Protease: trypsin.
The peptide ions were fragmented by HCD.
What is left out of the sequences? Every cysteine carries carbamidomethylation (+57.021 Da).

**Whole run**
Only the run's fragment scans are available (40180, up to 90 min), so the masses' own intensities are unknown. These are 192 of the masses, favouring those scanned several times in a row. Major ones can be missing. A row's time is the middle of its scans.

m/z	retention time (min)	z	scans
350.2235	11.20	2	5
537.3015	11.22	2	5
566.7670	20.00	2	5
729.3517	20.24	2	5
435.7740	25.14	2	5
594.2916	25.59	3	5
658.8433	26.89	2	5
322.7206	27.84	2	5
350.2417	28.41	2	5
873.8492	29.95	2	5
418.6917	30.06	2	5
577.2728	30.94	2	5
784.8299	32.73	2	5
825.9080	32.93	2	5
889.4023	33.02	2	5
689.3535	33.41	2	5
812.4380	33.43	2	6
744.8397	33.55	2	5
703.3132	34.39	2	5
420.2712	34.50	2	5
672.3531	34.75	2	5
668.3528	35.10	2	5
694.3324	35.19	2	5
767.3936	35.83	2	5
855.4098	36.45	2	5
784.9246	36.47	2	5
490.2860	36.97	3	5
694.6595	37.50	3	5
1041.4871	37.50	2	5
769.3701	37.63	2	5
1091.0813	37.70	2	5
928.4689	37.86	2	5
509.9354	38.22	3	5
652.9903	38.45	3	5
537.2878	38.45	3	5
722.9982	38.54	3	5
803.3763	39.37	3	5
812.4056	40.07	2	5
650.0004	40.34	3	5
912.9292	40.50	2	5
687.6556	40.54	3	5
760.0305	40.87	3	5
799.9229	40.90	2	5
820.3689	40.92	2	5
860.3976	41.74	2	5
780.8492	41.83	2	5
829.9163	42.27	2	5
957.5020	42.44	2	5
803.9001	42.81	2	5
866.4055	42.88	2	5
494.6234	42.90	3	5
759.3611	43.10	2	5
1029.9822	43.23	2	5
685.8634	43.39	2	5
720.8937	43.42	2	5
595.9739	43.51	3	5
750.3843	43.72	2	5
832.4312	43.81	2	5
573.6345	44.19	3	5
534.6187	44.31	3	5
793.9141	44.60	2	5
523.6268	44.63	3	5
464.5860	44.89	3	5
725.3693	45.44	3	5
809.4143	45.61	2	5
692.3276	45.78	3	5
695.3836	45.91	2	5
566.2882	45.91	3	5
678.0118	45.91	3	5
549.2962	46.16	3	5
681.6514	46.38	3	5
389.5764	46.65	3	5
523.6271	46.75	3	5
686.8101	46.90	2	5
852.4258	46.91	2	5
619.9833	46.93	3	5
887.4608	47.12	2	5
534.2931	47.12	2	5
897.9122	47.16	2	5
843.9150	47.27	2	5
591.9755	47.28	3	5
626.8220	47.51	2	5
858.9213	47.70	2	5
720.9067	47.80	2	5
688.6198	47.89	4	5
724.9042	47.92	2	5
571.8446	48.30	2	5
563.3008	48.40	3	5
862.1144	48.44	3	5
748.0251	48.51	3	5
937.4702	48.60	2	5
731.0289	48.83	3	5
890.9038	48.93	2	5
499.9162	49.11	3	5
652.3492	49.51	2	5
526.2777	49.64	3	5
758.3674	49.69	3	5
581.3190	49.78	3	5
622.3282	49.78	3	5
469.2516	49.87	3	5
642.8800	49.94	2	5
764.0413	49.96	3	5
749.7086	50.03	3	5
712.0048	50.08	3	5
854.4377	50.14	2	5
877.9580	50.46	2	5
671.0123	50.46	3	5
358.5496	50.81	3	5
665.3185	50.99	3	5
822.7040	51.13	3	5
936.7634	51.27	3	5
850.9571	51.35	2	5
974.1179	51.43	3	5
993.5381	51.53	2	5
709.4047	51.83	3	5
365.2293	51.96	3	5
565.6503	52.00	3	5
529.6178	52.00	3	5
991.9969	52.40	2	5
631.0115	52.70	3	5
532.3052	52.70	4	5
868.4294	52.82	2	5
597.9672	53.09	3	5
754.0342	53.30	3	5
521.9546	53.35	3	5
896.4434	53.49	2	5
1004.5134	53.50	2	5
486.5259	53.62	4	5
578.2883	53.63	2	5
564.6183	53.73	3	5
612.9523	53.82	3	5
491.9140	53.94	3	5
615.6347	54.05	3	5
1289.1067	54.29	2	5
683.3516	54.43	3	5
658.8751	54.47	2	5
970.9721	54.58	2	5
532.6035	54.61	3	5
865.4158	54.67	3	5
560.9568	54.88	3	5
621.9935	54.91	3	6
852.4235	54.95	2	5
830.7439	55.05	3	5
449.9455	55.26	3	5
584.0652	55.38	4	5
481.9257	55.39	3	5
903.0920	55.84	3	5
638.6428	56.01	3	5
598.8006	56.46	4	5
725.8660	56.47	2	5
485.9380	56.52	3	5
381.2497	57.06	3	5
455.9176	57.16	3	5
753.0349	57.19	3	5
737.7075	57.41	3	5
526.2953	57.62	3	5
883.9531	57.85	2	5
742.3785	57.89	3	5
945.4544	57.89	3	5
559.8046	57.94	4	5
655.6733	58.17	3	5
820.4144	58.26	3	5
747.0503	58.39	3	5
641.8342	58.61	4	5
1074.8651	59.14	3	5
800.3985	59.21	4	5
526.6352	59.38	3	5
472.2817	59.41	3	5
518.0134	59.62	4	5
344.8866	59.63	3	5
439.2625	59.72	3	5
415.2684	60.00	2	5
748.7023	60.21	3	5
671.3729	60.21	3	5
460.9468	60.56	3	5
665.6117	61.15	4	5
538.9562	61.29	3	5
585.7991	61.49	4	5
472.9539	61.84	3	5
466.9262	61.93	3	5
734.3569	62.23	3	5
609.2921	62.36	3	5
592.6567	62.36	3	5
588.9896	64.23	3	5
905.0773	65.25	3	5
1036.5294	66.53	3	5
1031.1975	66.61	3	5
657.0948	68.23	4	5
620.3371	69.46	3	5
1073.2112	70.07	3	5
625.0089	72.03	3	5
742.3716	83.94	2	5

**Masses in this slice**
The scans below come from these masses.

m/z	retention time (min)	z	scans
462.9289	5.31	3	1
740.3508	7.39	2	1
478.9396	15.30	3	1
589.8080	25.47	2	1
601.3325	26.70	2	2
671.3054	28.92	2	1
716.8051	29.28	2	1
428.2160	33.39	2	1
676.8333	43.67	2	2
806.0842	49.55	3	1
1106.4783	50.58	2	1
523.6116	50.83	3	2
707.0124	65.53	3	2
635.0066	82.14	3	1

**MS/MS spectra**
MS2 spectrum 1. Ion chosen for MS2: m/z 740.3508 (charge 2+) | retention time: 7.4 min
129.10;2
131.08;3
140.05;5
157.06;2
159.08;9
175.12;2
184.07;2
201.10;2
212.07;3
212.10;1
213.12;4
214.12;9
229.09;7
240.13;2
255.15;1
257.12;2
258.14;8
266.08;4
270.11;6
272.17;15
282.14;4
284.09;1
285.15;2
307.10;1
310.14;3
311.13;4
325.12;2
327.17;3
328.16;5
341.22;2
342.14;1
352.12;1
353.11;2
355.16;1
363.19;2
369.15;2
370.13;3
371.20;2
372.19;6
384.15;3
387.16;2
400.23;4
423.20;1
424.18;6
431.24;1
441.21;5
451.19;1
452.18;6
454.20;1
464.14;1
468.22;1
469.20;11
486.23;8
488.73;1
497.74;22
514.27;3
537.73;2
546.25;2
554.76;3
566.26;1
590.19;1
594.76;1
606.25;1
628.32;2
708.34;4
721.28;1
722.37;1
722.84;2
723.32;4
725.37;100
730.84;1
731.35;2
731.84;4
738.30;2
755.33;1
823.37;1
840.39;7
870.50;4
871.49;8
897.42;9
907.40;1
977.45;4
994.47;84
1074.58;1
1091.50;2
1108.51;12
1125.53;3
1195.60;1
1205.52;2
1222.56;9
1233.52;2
Ion assignments:
175.12	y1
272.17	y2
400.23	y3
514.27	y4
628.32	y5
725.37	y6
840.39	y7
897.42	y8
994.47	y9
497.74	y9++
1108.51	y10
554.76	y10++
1222.56	y11
159.08	b2
258.14	b3
372.19	b4
486.23	b5
755.33	b8
255.15	y2-NH3
708.34	y6-NH3
823.37	y7-NH3
977.45	y9-NH3
488.73	y9-H2O++
546.25	y10-NH3++
1205.52	y11-NH3
240.13	b3-H2O
355.16	b4-NH3
468.22	b5-H2O
469.20	b5-NH3
566.26	b6-NH3
738.30	b8-NH3
131.08	a2
731.35	parent-H2O++
731.84	parent-NH3++
201.10	int(NN-CO)
212.10	int(NP)
214.12	int(VN)
229.09	int(NN)
270.11	int(PGD)
285.15	int(AVN)
328.16	int(VNN)
384.15	int(NPGD)
454.20	int(PNNQ)
Candidate sequences: {"SAVNNPGDPNNQPR": "near certain, 99%"}

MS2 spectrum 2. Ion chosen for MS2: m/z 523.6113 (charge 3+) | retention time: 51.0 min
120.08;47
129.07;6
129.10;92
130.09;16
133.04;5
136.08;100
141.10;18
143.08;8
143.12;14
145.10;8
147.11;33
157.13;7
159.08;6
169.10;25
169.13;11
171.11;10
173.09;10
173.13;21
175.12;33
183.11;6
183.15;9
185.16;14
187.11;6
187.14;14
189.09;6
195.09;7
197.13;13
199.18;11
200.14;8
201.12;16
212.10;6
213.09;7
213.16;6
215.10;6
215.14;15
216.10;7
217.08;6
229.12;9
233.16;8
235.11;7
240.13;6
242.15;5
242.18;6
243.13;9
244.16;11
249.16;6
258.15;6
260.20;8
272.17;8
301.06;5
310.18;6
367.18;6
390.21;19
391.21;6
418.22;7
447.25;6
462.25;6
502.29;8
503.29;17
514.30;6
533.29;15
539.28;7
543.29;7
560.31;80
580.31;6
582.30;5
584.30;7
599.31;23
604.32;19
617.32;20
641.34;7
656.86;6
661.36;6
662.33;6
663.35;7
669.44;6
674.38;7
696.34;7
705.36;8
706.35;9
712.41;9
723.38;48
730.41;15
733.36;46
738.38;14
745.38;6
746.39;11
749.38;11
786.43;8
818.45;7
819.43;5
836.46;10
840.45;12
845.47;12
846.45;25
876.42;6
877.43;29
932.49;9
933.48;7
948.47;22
Ion assignments:
175.12	y1
390.21	y3
503.29	y4
560.31	y5
723.38	y6
836.46	y7
195.09	b2
391.21	b4
462.25	b5
533.29	b6
604.32	b7
733.36	b8
367.18	b8++
846.45	b9
543.29	y5-NH3
705.36	y6-H2O
706.35	y6-NH3
818.45	y7-H2O
819.43	y7-NH3
948.47	y8-NH3
240.13	int(GLS-H2O)
242.15	int(VAA)
258.15	int(GLS)
539.28	int(PVAAAE)
136.08	imm(Y)
Candidate sequences: {"GHPVAAAELYGLSQR": "near certain, 99%"}

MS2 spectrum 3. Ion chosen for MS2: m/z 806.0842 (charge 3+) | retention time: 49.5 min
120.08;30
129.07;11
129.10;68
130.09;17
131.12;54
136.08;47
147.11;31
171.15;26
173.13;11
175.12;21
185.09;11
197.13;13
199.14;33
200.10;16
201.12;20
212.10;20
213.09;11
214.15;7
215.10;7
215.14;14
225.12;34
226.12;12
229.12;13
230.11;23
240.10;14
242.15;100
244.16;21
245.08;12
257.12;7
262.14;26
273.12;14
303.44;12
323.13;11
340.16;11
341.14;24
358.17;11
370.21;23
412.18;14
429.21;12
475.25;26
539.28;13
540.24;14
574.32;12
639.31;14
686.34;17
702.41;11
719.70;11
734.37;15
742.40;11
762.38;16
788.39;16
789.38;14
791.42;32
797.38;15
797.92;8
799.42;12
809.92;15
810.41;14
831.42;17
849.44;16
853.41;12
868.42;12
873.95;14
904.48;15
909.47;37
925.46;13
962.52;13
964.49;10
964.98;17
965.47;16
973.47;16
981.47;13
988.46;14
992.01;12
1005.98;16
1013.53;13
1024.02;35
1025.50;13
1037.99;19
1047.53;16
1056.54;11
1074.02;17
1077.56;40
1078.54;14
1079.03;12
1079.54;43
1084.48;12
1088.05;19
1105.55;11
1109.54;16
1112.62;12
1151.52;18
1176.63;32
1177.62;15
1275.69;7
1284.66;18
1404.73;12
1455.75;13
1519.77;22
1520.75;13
Ion assignments:
147.11	y1
262.14	y2
475.25	y4
574.32	y5
702.41	y6
849.44	y7
962.52	y8
1077.56	y9
539.28	y9++
1176.63	y10
1275.69	y11
1404.73	y12
1519.77	y13
809.92	y14++
873.95	y15++
909.47	y16++
1024.02	y18++
1088.05	y19++
242.15	b2
370.21	b3
129.10	y1-H2O
130.09	y1-NH3
1112.62	y10-CH4SO
964.49	y17-H2O++
964.98	y17-NH3++
1079.03	y19-H2O++
1079.54	y19-NH3++
225.12	b2-NH3
214.15	a2
340.16	int(QQT-H2O)
358.17	int(QQT)
429.21	int(QTQA)
Candidate sequences: {"LQQTQAQVDEVVDIM[Oxidation]KVNVDK": "near certain, 99%"}

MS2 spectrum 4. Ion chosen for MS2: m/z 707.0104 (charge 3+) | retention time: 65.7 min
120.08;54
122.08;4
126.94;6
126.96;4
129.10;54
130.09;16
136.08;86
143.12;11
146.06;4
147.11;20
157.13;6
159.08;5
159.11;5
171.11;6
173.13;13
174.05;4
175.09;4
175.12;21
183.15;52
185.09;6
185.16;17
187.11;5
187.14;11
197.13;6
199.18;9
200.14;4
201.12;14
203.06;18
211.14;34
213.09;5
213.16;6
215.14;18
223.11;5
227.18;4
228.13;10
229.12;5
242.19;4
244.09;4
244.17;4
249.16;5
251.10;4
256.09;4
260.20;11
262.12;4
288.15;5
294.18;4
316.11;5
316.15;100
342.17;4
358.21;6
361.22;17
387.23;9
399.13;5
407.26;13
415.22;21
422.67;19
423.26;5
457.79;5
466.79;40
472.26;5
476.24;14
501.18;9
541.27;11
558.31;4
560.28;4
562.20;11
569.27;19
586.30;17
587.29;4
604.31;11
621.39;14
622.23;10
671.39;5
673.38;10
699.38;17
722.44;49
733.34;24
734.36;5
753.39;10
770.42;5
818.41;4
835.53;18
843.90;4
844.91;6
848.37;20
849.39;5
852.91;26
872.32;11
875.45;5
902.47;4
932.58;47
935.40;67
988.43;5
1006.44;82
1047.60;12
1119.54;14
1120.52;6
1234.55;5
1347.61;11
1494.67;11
Ion assignments:
175.12	y1
361.22	y3
476.24	y4
604.31	y5
733.34	y6
848.37	y7
935.40	y8
1006.44	y9
1119.54	y10
560.28	y10++
1347.61	y12
1494.67	y13
852.91	y15++
203.06	b2
316.15	b3
415.22	b4
586.30	y5-H2O
587.29	y5-NH3
988.43	y9-H2O
843.90	y15-H2O++
288.15	a3
342.17	int(NNL)
358.21	int(PLF)
472.26	int(PLFN)
699.38	int(PLFNNL)
120.08	imm(F)
Candidate sequences: {"SDLVPLFNNLASDEQDSVR": "very likely, 90%"}

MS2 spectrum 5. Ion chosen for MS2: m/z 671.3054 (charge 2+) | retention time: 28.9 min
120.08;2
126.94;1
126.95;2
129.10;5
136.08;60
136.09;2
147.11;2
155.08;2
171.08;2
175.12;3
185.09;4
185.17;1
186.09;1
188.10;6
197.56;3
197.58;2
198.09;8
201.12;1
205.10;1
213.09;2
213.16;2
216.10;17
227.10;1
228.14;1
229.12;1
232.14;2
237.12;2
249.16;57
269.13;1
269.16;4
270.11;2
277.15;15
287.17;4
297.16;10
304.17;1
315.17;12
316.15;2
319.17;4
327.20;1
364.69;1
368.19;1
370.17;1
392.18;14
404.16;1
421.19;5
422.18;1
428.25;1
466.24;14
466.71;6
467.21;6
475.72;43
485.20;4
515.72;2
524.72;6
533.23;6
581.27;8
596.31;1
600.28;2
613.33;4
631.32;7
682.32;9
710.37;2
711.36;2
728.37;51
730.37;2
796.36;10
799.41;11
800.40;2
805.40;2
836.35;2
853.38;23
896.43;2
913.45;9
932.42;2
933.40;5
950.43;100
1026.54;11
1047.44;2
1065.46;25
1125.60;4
Ion assignments:
175.12	y1
232.14	y2
319.17	y3
466.24	y4
581.27	y5
682.32	y6
796.36	y7
853.38	y8
950.43	y9
475.72	y9++
1065.46	y10
533.23	y10++
277.15	b2
392.18	b3
836.35	y8-NH3
932.42	y9-H2O
933.40	y9-NH3
466.71	y9-H2O++
467.21	y9-NH3++
1047.44	y10-H2O
524.72	y10-NH3++
249.16	a2
155.08	int(PG)
185.09	int(DP-CO)
201.12	int(LD-CO)
213.09	int(DP)
229.12	int(LD)
270.11	int(DPG)
370.17	int(PGNT)
485.20	int(PGNTD)
120.08	imm(F)
136.08	imm(Y)
Candidate sequences: {"YLDPGNTDFSGR": "near certain, 99%"}
Likely also present: NTVLNAPPLCNK (2+, m/z 670.85): y1 147.11, b2 216.10, b3 315.17, y3 421.19, b4 428.25, b6 613.33, y5 631.32, y6 728.37, y7 799.41, y8 913.45, y9 1026.54, y10 1125.60

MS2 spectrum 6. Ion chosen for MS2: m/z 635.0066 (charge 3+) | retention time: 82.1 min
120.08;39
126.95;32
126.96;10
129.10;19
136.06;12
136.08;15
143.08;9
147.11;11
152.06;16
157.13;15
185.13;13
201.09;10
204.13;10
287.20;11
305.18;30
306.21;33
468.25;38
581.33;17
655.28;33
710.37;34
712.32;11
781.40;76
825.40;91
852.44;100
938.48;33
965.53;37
Ion assignments:
147.11	y1
204.13	y2
305.18	y3
468.25	y4
581.33	y5
710.37	y6
781.40	y7
852.44	y8
965.53	y9
655.28	b6
825.40	b8
938.48	b9
129.10	y1-H2O
143.08	int(AA)
157.13	int(AI-CO)
185.13	int(AI)
201.09	int(AE)
120.08	imm(F)
136.08	imm(Y)
Candidate sequences: {"FAM[Oxidation]FAAIGIIAAELYTGK": "near certain, 99%"}

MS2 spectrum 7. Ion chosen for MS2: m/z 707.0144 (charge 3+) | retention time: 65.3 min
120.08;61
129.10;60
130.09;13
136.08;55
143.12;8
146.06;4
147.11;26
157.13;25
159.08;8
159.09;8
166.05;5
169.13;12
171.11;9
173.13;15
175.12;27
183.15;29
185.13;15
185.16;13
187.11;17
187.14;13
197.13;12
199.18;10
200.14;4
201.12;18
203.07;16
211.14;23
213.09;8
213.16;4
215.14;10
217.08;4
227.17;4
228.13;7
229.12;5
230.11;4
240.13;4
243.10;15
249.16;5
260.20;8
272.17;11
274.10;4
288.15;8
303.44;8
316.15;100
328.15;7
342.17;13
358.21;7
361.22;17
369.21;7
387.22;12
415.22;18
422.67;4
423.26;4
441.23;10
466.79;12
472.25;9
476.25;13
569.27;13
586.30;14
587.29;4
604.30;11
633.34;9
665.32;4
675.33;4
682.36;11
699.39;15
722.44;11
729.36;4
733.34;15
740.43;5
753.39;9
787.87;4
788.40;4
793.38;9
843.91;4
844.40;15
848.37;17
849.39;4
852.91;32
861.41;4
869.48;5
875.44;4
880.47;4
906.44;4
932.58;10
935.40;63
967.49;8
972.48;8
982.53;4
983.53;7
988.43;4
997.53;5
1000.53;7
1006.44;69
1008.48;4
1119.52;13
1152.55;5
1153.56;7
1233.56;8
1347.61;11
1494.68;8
Same precursor as scan 4 and at about the same time. The peaks in common include scan 4's y6, y7, y8, y9, y10, y12, y13 and y15++.
Ion assignments:
175.12	y1
361.22	y3
476.25	y4
604.30	y5
733.34	y6
848.37	y7
935.40	y8
1006.44	y9
1119.52	y10
1233.56	y11
1347.61	y12
1494.68	y13
852.91	y15++
203.07	b2
316.15	b3
415.22	b4
230.11	y4-NH3++
586.30	y5-H2O
988.43	y9-H2O
843.91	y15-H2O++
844.40	y15-NH3++
288.15	a3
387.22	a4
157.13	int(LA-CO)
159.08	int(AS)
169.13	int(VP-CO)
183.15	int(PL-CO)
185.13	int(LA)
185.16	int(LV-CO)
187.11	int(SV)
197.13	int(VP)
200.14	int(NL-CO)
201.12	int(DL-CO)
211.14	int(PL)
213.16	int(LV)
228.13	int(NL)
229.12	int(DL)
274.10	int(ASD)
358.21	int(PLF)
472.25	int(PLFN)
120.08	imm(F)
Candidate sequences: {"SDLVPLFNNLASDEQDSVR": "near certain, 99%"}

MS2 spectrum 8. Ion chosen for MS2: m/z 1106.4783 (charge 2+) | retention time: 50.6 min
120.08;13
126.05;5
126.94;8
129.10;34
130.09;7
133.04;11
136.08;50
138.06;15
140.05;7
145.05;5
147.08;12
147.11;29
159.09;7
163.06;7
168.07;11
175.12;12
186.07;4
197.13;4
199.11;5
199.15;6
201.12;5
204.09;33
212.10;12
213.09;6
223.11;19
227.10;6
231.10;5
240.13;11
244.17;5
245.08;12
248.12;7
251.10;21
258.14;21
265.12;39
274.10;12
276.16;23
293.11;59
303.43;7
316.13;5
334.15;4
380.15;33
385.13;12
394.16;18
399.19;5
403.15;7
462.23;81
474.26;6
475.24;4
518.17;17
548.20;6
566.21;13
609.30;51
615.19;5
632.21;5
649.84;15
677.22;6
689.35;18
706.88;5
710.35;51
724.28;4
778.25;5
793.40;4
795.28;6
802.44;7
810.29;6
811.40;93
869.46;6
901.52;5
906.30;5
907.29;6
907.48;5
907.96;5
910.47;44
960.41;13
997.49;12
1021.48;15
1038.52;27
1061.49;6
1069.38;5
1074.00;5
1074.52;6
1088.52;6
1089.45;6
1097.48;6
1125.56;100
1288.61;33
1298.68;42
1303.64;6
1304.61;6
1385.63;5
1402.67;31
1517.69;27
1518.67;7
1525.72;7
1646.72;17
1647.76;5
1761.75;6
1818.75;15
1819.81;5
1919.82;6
Ion assignments:
147.11	y1
276.16	y2
462.23	y3
609.30	y4
710.35	y5
811.40	y6
910.47	y7
1038.52	y8
1125.56	y9
1288.61	y10
1402.67	y11
1517.69	y12
1646.72	y13
1761.75	y14
1818.75	y15
1919.82	y16
960.41	y16++
293.11	b2
394.16	b3
566.21	b5
810.29	b7
129.10	y1-H2O
130.09	y1-NH3
258.14	y2-H2O
1021.48	y8-NH3
1385.63	y11-NH3
548.20	b5-H2O
906.30	b8-H2O
907.29	b8-NH3
1069.38	b9-H2O
265.12	a2
1097.48	parent-H2O++
201.12	int(VT)
213.09	int(ET-H2O)
223.11	int(YS-CO)
231.10	int(ET)
245.08	int(DE)
251.10	int(YS)
274.10	int(TGD)
316.13	int(WE)
403.15	int(ETGD)
120.08	imm(F)
136.08	imm(Y)
159.09	imm(W)
Candidate sequences: {"YETGDEDNYSQVTTFWEK": "very likely, 90%"}

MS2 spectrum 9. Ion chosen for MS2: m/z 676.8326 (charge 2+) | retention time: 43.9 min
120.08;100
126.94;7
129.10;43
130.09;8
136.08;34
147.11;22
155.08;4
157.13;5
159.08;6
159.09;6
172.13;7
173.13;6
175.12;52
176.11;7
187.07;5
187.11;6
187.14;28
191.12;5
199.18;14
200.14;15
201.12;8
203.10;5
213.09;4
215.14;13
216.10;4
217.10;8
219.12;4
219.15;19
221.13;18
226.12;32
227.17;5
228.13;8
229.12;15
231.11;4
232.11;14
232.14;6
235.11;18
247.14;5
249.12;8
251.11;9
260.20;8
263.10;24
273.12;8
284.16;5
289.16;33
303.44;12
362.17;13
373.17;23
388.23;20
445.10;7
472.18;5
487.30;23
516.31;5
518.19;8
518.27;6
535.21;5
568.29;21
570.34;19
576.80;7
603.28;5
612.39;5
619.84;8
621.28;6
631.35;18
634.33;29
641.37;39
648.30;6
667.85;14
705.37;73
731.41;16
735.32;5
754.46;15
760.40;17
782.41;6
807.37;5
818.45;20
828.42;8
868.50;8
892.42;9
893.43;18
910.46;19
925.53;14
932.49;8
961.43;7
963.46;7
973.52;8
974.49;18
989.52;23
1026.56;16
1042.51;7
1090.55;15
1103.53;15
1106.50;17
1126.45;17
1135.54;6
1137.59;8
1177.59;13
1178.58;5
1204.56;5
Ion assignments:
175.12	y1
232.14	y2
289.16	y3
388.23	y4
487.30	y5
634.33	y6
705.37	y7
818.45	y8
932.49	y9
989.52	y10
1090.55	y11
263.10	b2
535.21	b5
648.30	b6
570.34	y6-CH4SO
641.37	y7-CH4SO
754.46	y8-CH4SO
868.50	y9-CH4SO
1026.56	y11-CH4SO
518.19	b5-NH3
235.11	a2
273.12	int(TGN)
120.08	imm(F)
Candidate sequences: {"FDTGNLAM[Oxidation]VVGGR": "near certain, 99%"}

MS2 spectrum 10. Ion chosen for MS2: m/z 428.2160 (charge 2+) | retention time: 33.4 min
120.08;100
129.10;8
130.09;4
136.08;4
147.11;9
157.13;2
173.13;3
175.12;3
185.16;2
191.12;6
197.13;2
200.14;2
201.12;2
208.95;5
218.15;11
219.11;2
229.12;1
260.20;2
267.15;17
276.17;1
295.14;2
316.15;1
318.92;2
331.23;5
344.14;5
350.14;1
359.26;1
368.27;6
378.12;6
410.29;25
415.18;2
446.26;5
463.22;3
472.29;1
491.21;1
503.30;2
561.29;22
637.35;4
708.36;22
Ion assignments:
147.11	y1
218.15	y2
331.23	y3
446.26	y4
561.29	y5
708.36	y6
295.14	b2
129.10	y1-H2O
130.09	y1-NH3
200.14	y2-H2O
201.12	y2-NH3
267.15	a2
229.12	int(DI)
344.14	int(DDI)
415.18	int(DDIA)
491.21	int(FDDI)
120.08	imm(F)
Candidate sequences: {"FFDDIAK": "near certain, 99%"}

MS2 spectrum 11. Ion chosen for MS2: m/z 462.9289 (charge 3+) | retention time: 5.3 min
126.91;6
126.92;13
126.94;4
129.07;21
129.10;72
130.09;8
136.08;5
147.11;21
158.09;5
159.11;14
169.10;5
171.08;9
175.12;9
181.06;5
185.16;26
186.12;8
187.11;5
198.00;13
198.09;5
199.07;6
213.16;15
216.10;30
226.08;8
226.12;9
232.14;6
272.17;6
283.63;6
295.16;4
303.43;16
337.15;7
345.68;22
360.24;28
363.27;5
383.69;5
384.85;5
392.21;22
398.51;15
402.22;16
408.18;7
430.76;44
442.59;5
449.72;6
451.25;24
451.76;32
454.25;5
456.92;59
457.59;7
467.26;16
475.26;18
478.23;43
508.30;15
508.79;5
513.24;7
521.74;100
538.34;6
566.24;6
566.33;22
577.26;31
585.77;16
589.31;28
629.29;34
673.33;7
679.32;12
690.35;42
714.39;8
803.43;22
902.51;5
Ion assignments:
175.12	y1
232.14	y2
360.24	y3
475.26	y4
589.31	y5
295.16	y5++
690.35	y6
345.68	y6++
803.43	y7
402.22	y7++
902.51	y8
451.76	y8++
508.30	y9++
158.09	y1-NH3
673.33	y6-NH3
226.08	b2-H2O
467.26	b4-H2O
566.33	b5-H2O
216.10	a2
456.92	parent-H2O+++
Candidate sequences: {"ENKIVITNDKGR": "near certain, 99%"}

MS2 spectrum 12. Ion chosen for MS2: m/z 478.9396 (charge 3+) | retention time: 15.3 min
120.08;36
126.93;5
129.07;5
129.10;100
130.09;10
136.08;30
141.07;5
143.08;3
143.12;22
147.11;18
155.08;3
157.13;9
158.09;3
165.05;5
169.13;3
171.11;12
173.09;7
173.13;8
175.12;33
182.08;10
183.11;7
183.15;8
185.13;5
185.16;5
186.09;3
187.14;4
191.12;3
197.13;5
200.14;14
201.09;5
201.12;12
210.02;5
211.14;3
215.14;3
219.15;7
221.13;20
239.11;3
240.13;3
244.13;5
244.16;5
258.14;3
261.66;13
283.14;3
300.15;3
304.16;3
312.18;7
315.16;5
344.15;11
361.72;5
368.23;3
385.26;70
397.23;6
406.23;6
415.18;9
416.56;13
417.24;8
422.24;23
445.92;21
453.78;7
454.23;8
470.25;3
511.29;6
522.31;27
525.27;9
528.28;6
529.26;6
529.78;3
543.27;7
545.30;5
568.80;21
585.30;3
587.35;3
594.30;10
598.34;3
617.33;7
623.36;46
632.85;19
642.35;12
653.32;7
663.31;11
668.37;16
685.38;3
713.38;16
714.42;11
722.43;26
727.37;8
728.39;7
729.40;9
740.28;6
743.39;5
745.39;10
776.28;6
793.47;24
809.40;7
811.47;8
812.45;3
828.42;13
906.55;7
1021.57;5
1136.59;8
Ion assignments:
175.12	y1
385.26	y3
522.31	y4
261.66	y4++
623.36	y5
312.18	y5++
722.43	y6
361.72	y6++
793.47	y7
397.23	y7++
906.55	y8
453.78	y8++
1021.57	y9
511.29	y9++
568.80	y10++
632.85	y11++
422.24	y11+++
668.37	y12++
445.92	y12+++
171.11	b2
529.26	b5
642.35	b6
713.38	b7
812.45	b8
158.09	y1-NH3
368.23	y3-NH3
143.12	a2
300.15	int(DLA)
315.16	int(AKD)
344.15	int(DDL)
415.18	int(DDLA)
Candidate sequences: {"VAKDDLAVTHPIR": "near certain, 99%"}

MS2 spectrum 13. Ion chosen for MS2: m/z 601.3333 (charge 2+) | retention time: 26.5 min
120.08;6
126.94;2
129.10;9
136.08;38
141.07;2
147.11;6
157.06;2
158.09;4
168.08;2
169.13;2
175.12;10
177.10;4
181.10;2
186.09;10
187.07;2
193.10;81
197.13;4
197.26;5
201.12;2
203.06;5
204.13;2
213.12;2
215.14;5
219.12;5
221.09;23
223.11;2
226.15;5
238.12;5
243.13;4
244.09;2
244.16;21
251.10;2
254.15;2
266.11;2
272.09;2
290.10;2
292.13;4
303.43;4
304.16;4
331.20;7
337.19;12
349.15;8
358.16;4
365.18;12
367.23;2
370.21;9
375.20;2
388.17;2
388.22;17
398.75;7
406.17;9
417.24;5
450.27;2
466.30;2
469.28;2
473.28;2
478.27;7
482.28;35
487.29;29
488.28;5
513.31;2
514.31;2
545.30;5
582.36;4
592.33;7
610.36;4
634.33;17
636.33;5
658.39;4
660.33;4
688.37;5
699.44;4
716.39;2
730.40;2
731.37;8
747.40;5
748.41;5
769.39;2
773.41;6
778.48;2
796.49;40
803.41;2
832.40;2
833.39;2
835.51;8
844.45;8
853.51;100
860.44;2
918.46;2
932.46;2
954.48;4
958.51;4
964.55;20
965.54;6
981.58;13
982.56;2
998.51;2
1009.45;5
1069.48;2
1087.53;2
Ion assignments:
147.11	y1
244.16	y2
331.20	y3
388.22	y4
487.29	y5
699.44	y7
796.49	y8
398.75	y8++
853.51	y9
981.58	y10
221.09	b2
349.15	b3
406.17	b4
958.51	b10
129.10	y1-H2O
226.15	y2-H2O
370.21	y4-H2O
469.28	y5-H2O
582.36	y6-H2O
778.48	y8-H2O
964.55	y10-NH3
482.28	y10-H2O++
388.17	b4-H2O
193.10	a2
592.33	parent-H2O++
158.09	int(QG-CO)
169.13	int(PV-CO)
186.09	int(QG)
197.13	int(PV)
254.15	int(GPV)
292.13	int(YQ)
367.23	int(GPVI)
466.30	int(PVIVG)
136.08	imm(Y)
Candidate sequences: {"GYQGPVIVGSPK": "near certain, 99%"}

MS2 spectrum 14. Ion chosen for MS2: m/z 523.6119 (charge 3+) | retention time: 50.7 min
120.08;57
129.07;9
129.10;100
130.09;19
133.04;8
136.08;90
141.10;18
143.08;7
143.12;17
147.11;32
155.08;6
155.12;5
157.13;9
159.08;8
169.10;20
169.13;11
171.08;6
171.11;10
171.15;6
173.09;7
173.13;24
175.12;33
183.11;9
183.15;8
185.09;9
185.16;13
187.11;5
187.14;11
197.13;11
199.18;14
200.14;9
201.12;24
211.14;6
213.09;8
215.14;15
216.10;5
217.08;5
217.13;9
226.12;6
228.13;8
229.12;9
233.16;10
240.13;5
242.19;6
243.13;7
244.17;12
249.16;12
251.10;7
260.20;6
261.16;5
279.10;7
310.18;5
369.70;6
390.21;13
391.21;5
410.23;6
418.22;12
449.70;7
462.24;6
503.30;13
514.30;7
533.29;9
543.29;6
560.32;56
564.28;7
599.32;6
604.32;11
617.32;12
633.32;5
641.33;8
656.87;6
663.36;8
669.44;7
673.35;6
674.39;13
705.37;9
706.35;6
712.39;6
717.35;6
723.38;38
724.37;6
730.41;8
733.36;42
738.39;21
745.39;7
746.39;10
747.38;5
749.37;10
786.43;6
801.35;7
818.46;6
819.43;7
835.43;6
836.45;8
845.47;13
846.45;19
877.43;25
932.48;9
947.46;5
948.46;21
Same precursor as scan 2 and at about the same time. Shared peaks include scan 2's b8, b9, y1, y3, y4, y5, y6 and y7.
Ion assignments:
175.12	y1
390.21	y3
503.30	y4
560.32	y5
723.38	y6
836.45	y7
391.21	b4
462.24	b5
533.29	b6
604.32	b7
733.36	b8
846.45	b9
543.29	y5-NH3
705.37	y6-H2O
706.35	y6-NH3
818.46	y7-H2O
819.43	y7-NH3
948.46	y8-NH3
136.08	imm(Y)
Candidate sequences: {"GHPVAAAELYGLSQR": "near certain, 99%"}

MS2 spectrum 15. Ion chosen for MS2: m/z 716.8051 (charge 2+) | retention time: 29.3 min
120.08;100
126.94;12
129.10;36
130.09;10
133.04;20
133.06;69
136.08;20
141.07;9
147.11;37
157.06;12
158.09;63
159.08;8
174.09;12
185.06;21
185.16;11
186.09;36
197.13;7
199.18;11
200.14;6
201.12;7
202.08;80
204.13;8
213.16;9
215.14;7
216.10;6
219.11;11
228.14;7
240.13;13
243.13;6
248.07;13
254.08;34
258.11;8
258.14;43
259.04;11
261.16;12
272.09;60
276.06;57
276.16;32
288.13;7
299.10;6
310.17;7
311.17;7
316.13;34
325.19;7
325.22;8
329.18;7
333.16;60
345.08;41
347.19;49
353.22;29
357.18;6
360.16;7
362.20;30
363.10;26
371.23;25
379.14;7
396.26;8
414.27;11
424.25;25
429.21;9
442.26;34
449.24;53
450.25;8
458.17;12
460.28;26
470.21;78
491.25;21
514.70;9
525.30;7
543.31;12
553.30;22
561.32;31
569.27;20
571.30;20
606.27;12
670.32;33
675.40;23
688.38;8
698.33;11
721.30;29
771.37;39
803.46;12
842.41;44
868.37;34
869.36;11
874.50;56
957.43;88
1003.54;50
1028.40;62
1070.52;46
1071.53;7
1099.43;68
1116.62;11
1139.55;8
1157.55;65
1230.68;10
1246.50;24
Ion assignments:
147.11	y1
204.13	y2
362.20	y4
491.25	y5
606.27	y6
721.30	y7
868.37	y8
1028.40	y9
514.70	y9++
1099.43	y10
1246.50	y11
186.09	b2
333.16	b3
129.10	y1-H2O
130.09	y1-NH3
316.13	b3-NH3
158.09	a2
216.10	int(GTG)
379.14	int(FAC)
120.08	imm(F)
133.04	imm(C(cam))
Candidate sequences: {"NAFACFDDEGTGK selected as M+1": "very likely, 90%"}

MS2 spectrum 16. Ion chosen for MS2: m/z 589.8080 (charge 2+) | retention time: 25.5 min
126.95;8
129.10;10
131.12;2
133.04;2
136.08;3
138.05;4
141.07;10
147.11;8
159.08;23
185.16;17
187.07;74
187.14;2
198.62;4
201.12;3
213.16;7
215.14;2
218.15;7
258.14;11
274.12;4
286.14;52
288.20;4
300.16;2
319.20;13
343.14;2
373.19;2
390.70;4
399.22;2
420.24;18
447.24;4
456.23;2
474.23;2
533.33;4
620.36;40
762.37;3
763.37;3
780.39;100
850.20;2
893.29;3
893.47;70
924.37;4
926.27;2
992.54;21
Ion assignments:
147.11	y1
218.15	y2
319.20	y3
420.24	y4
533.33	y5
620.36	y6
780.39	y7
390.70	y7++
893.47	y8
447.24	y8++
992.54	y9
187.07	b2
286.14	b3
399.22	b4
129.10	y1-H2O
201.12	y2-NH3
762.37	y7-H2O
763.37	y7-NH3
159.08	a2
258.14	a3
185.16	int(VL-CO)
187.14	int(IT-CO)
213.16	int(VL)
215.14	int(IT)
274.12	int(LC)
373.19	int(VLC)
474.23	int(LCSI)
133.04	imm(C(cam))
Candidate sequences: {"GEVLCSITTAK": "near certain, 99%"}

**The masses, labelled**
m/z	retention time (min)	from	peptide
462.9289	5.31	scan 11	ENKIVITNDKGR
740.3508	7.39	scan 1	SAVNNPGDPNNQPR
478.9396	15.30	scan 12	VAKDDLAVTHPIR
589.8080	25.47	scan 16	GEVLCSITTAK
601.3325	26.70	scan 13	GYQGPVIVGSPK
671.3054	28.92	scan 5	YLDPGNTDFSGR
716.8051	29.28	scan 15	NAFACFDDEGTGK selected as M+1
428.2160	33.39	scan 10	FFDDIAK
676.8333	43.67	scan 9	FDTGNLAM[Oxidation]VVGGR
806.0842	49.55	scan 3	LQQTQAQVDEVVDIM[Oxidation]KVNVDK
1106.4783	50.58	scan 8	YETGDEDNYSQVTTFWEK
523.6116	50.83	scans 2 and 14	GHPVAAAELYGLSQR
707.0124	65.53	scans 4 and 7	SDLVPLFNNLASDEQDSVR
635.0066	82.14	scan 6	FAM[Oxidation]FAAIGIIAAELYTGK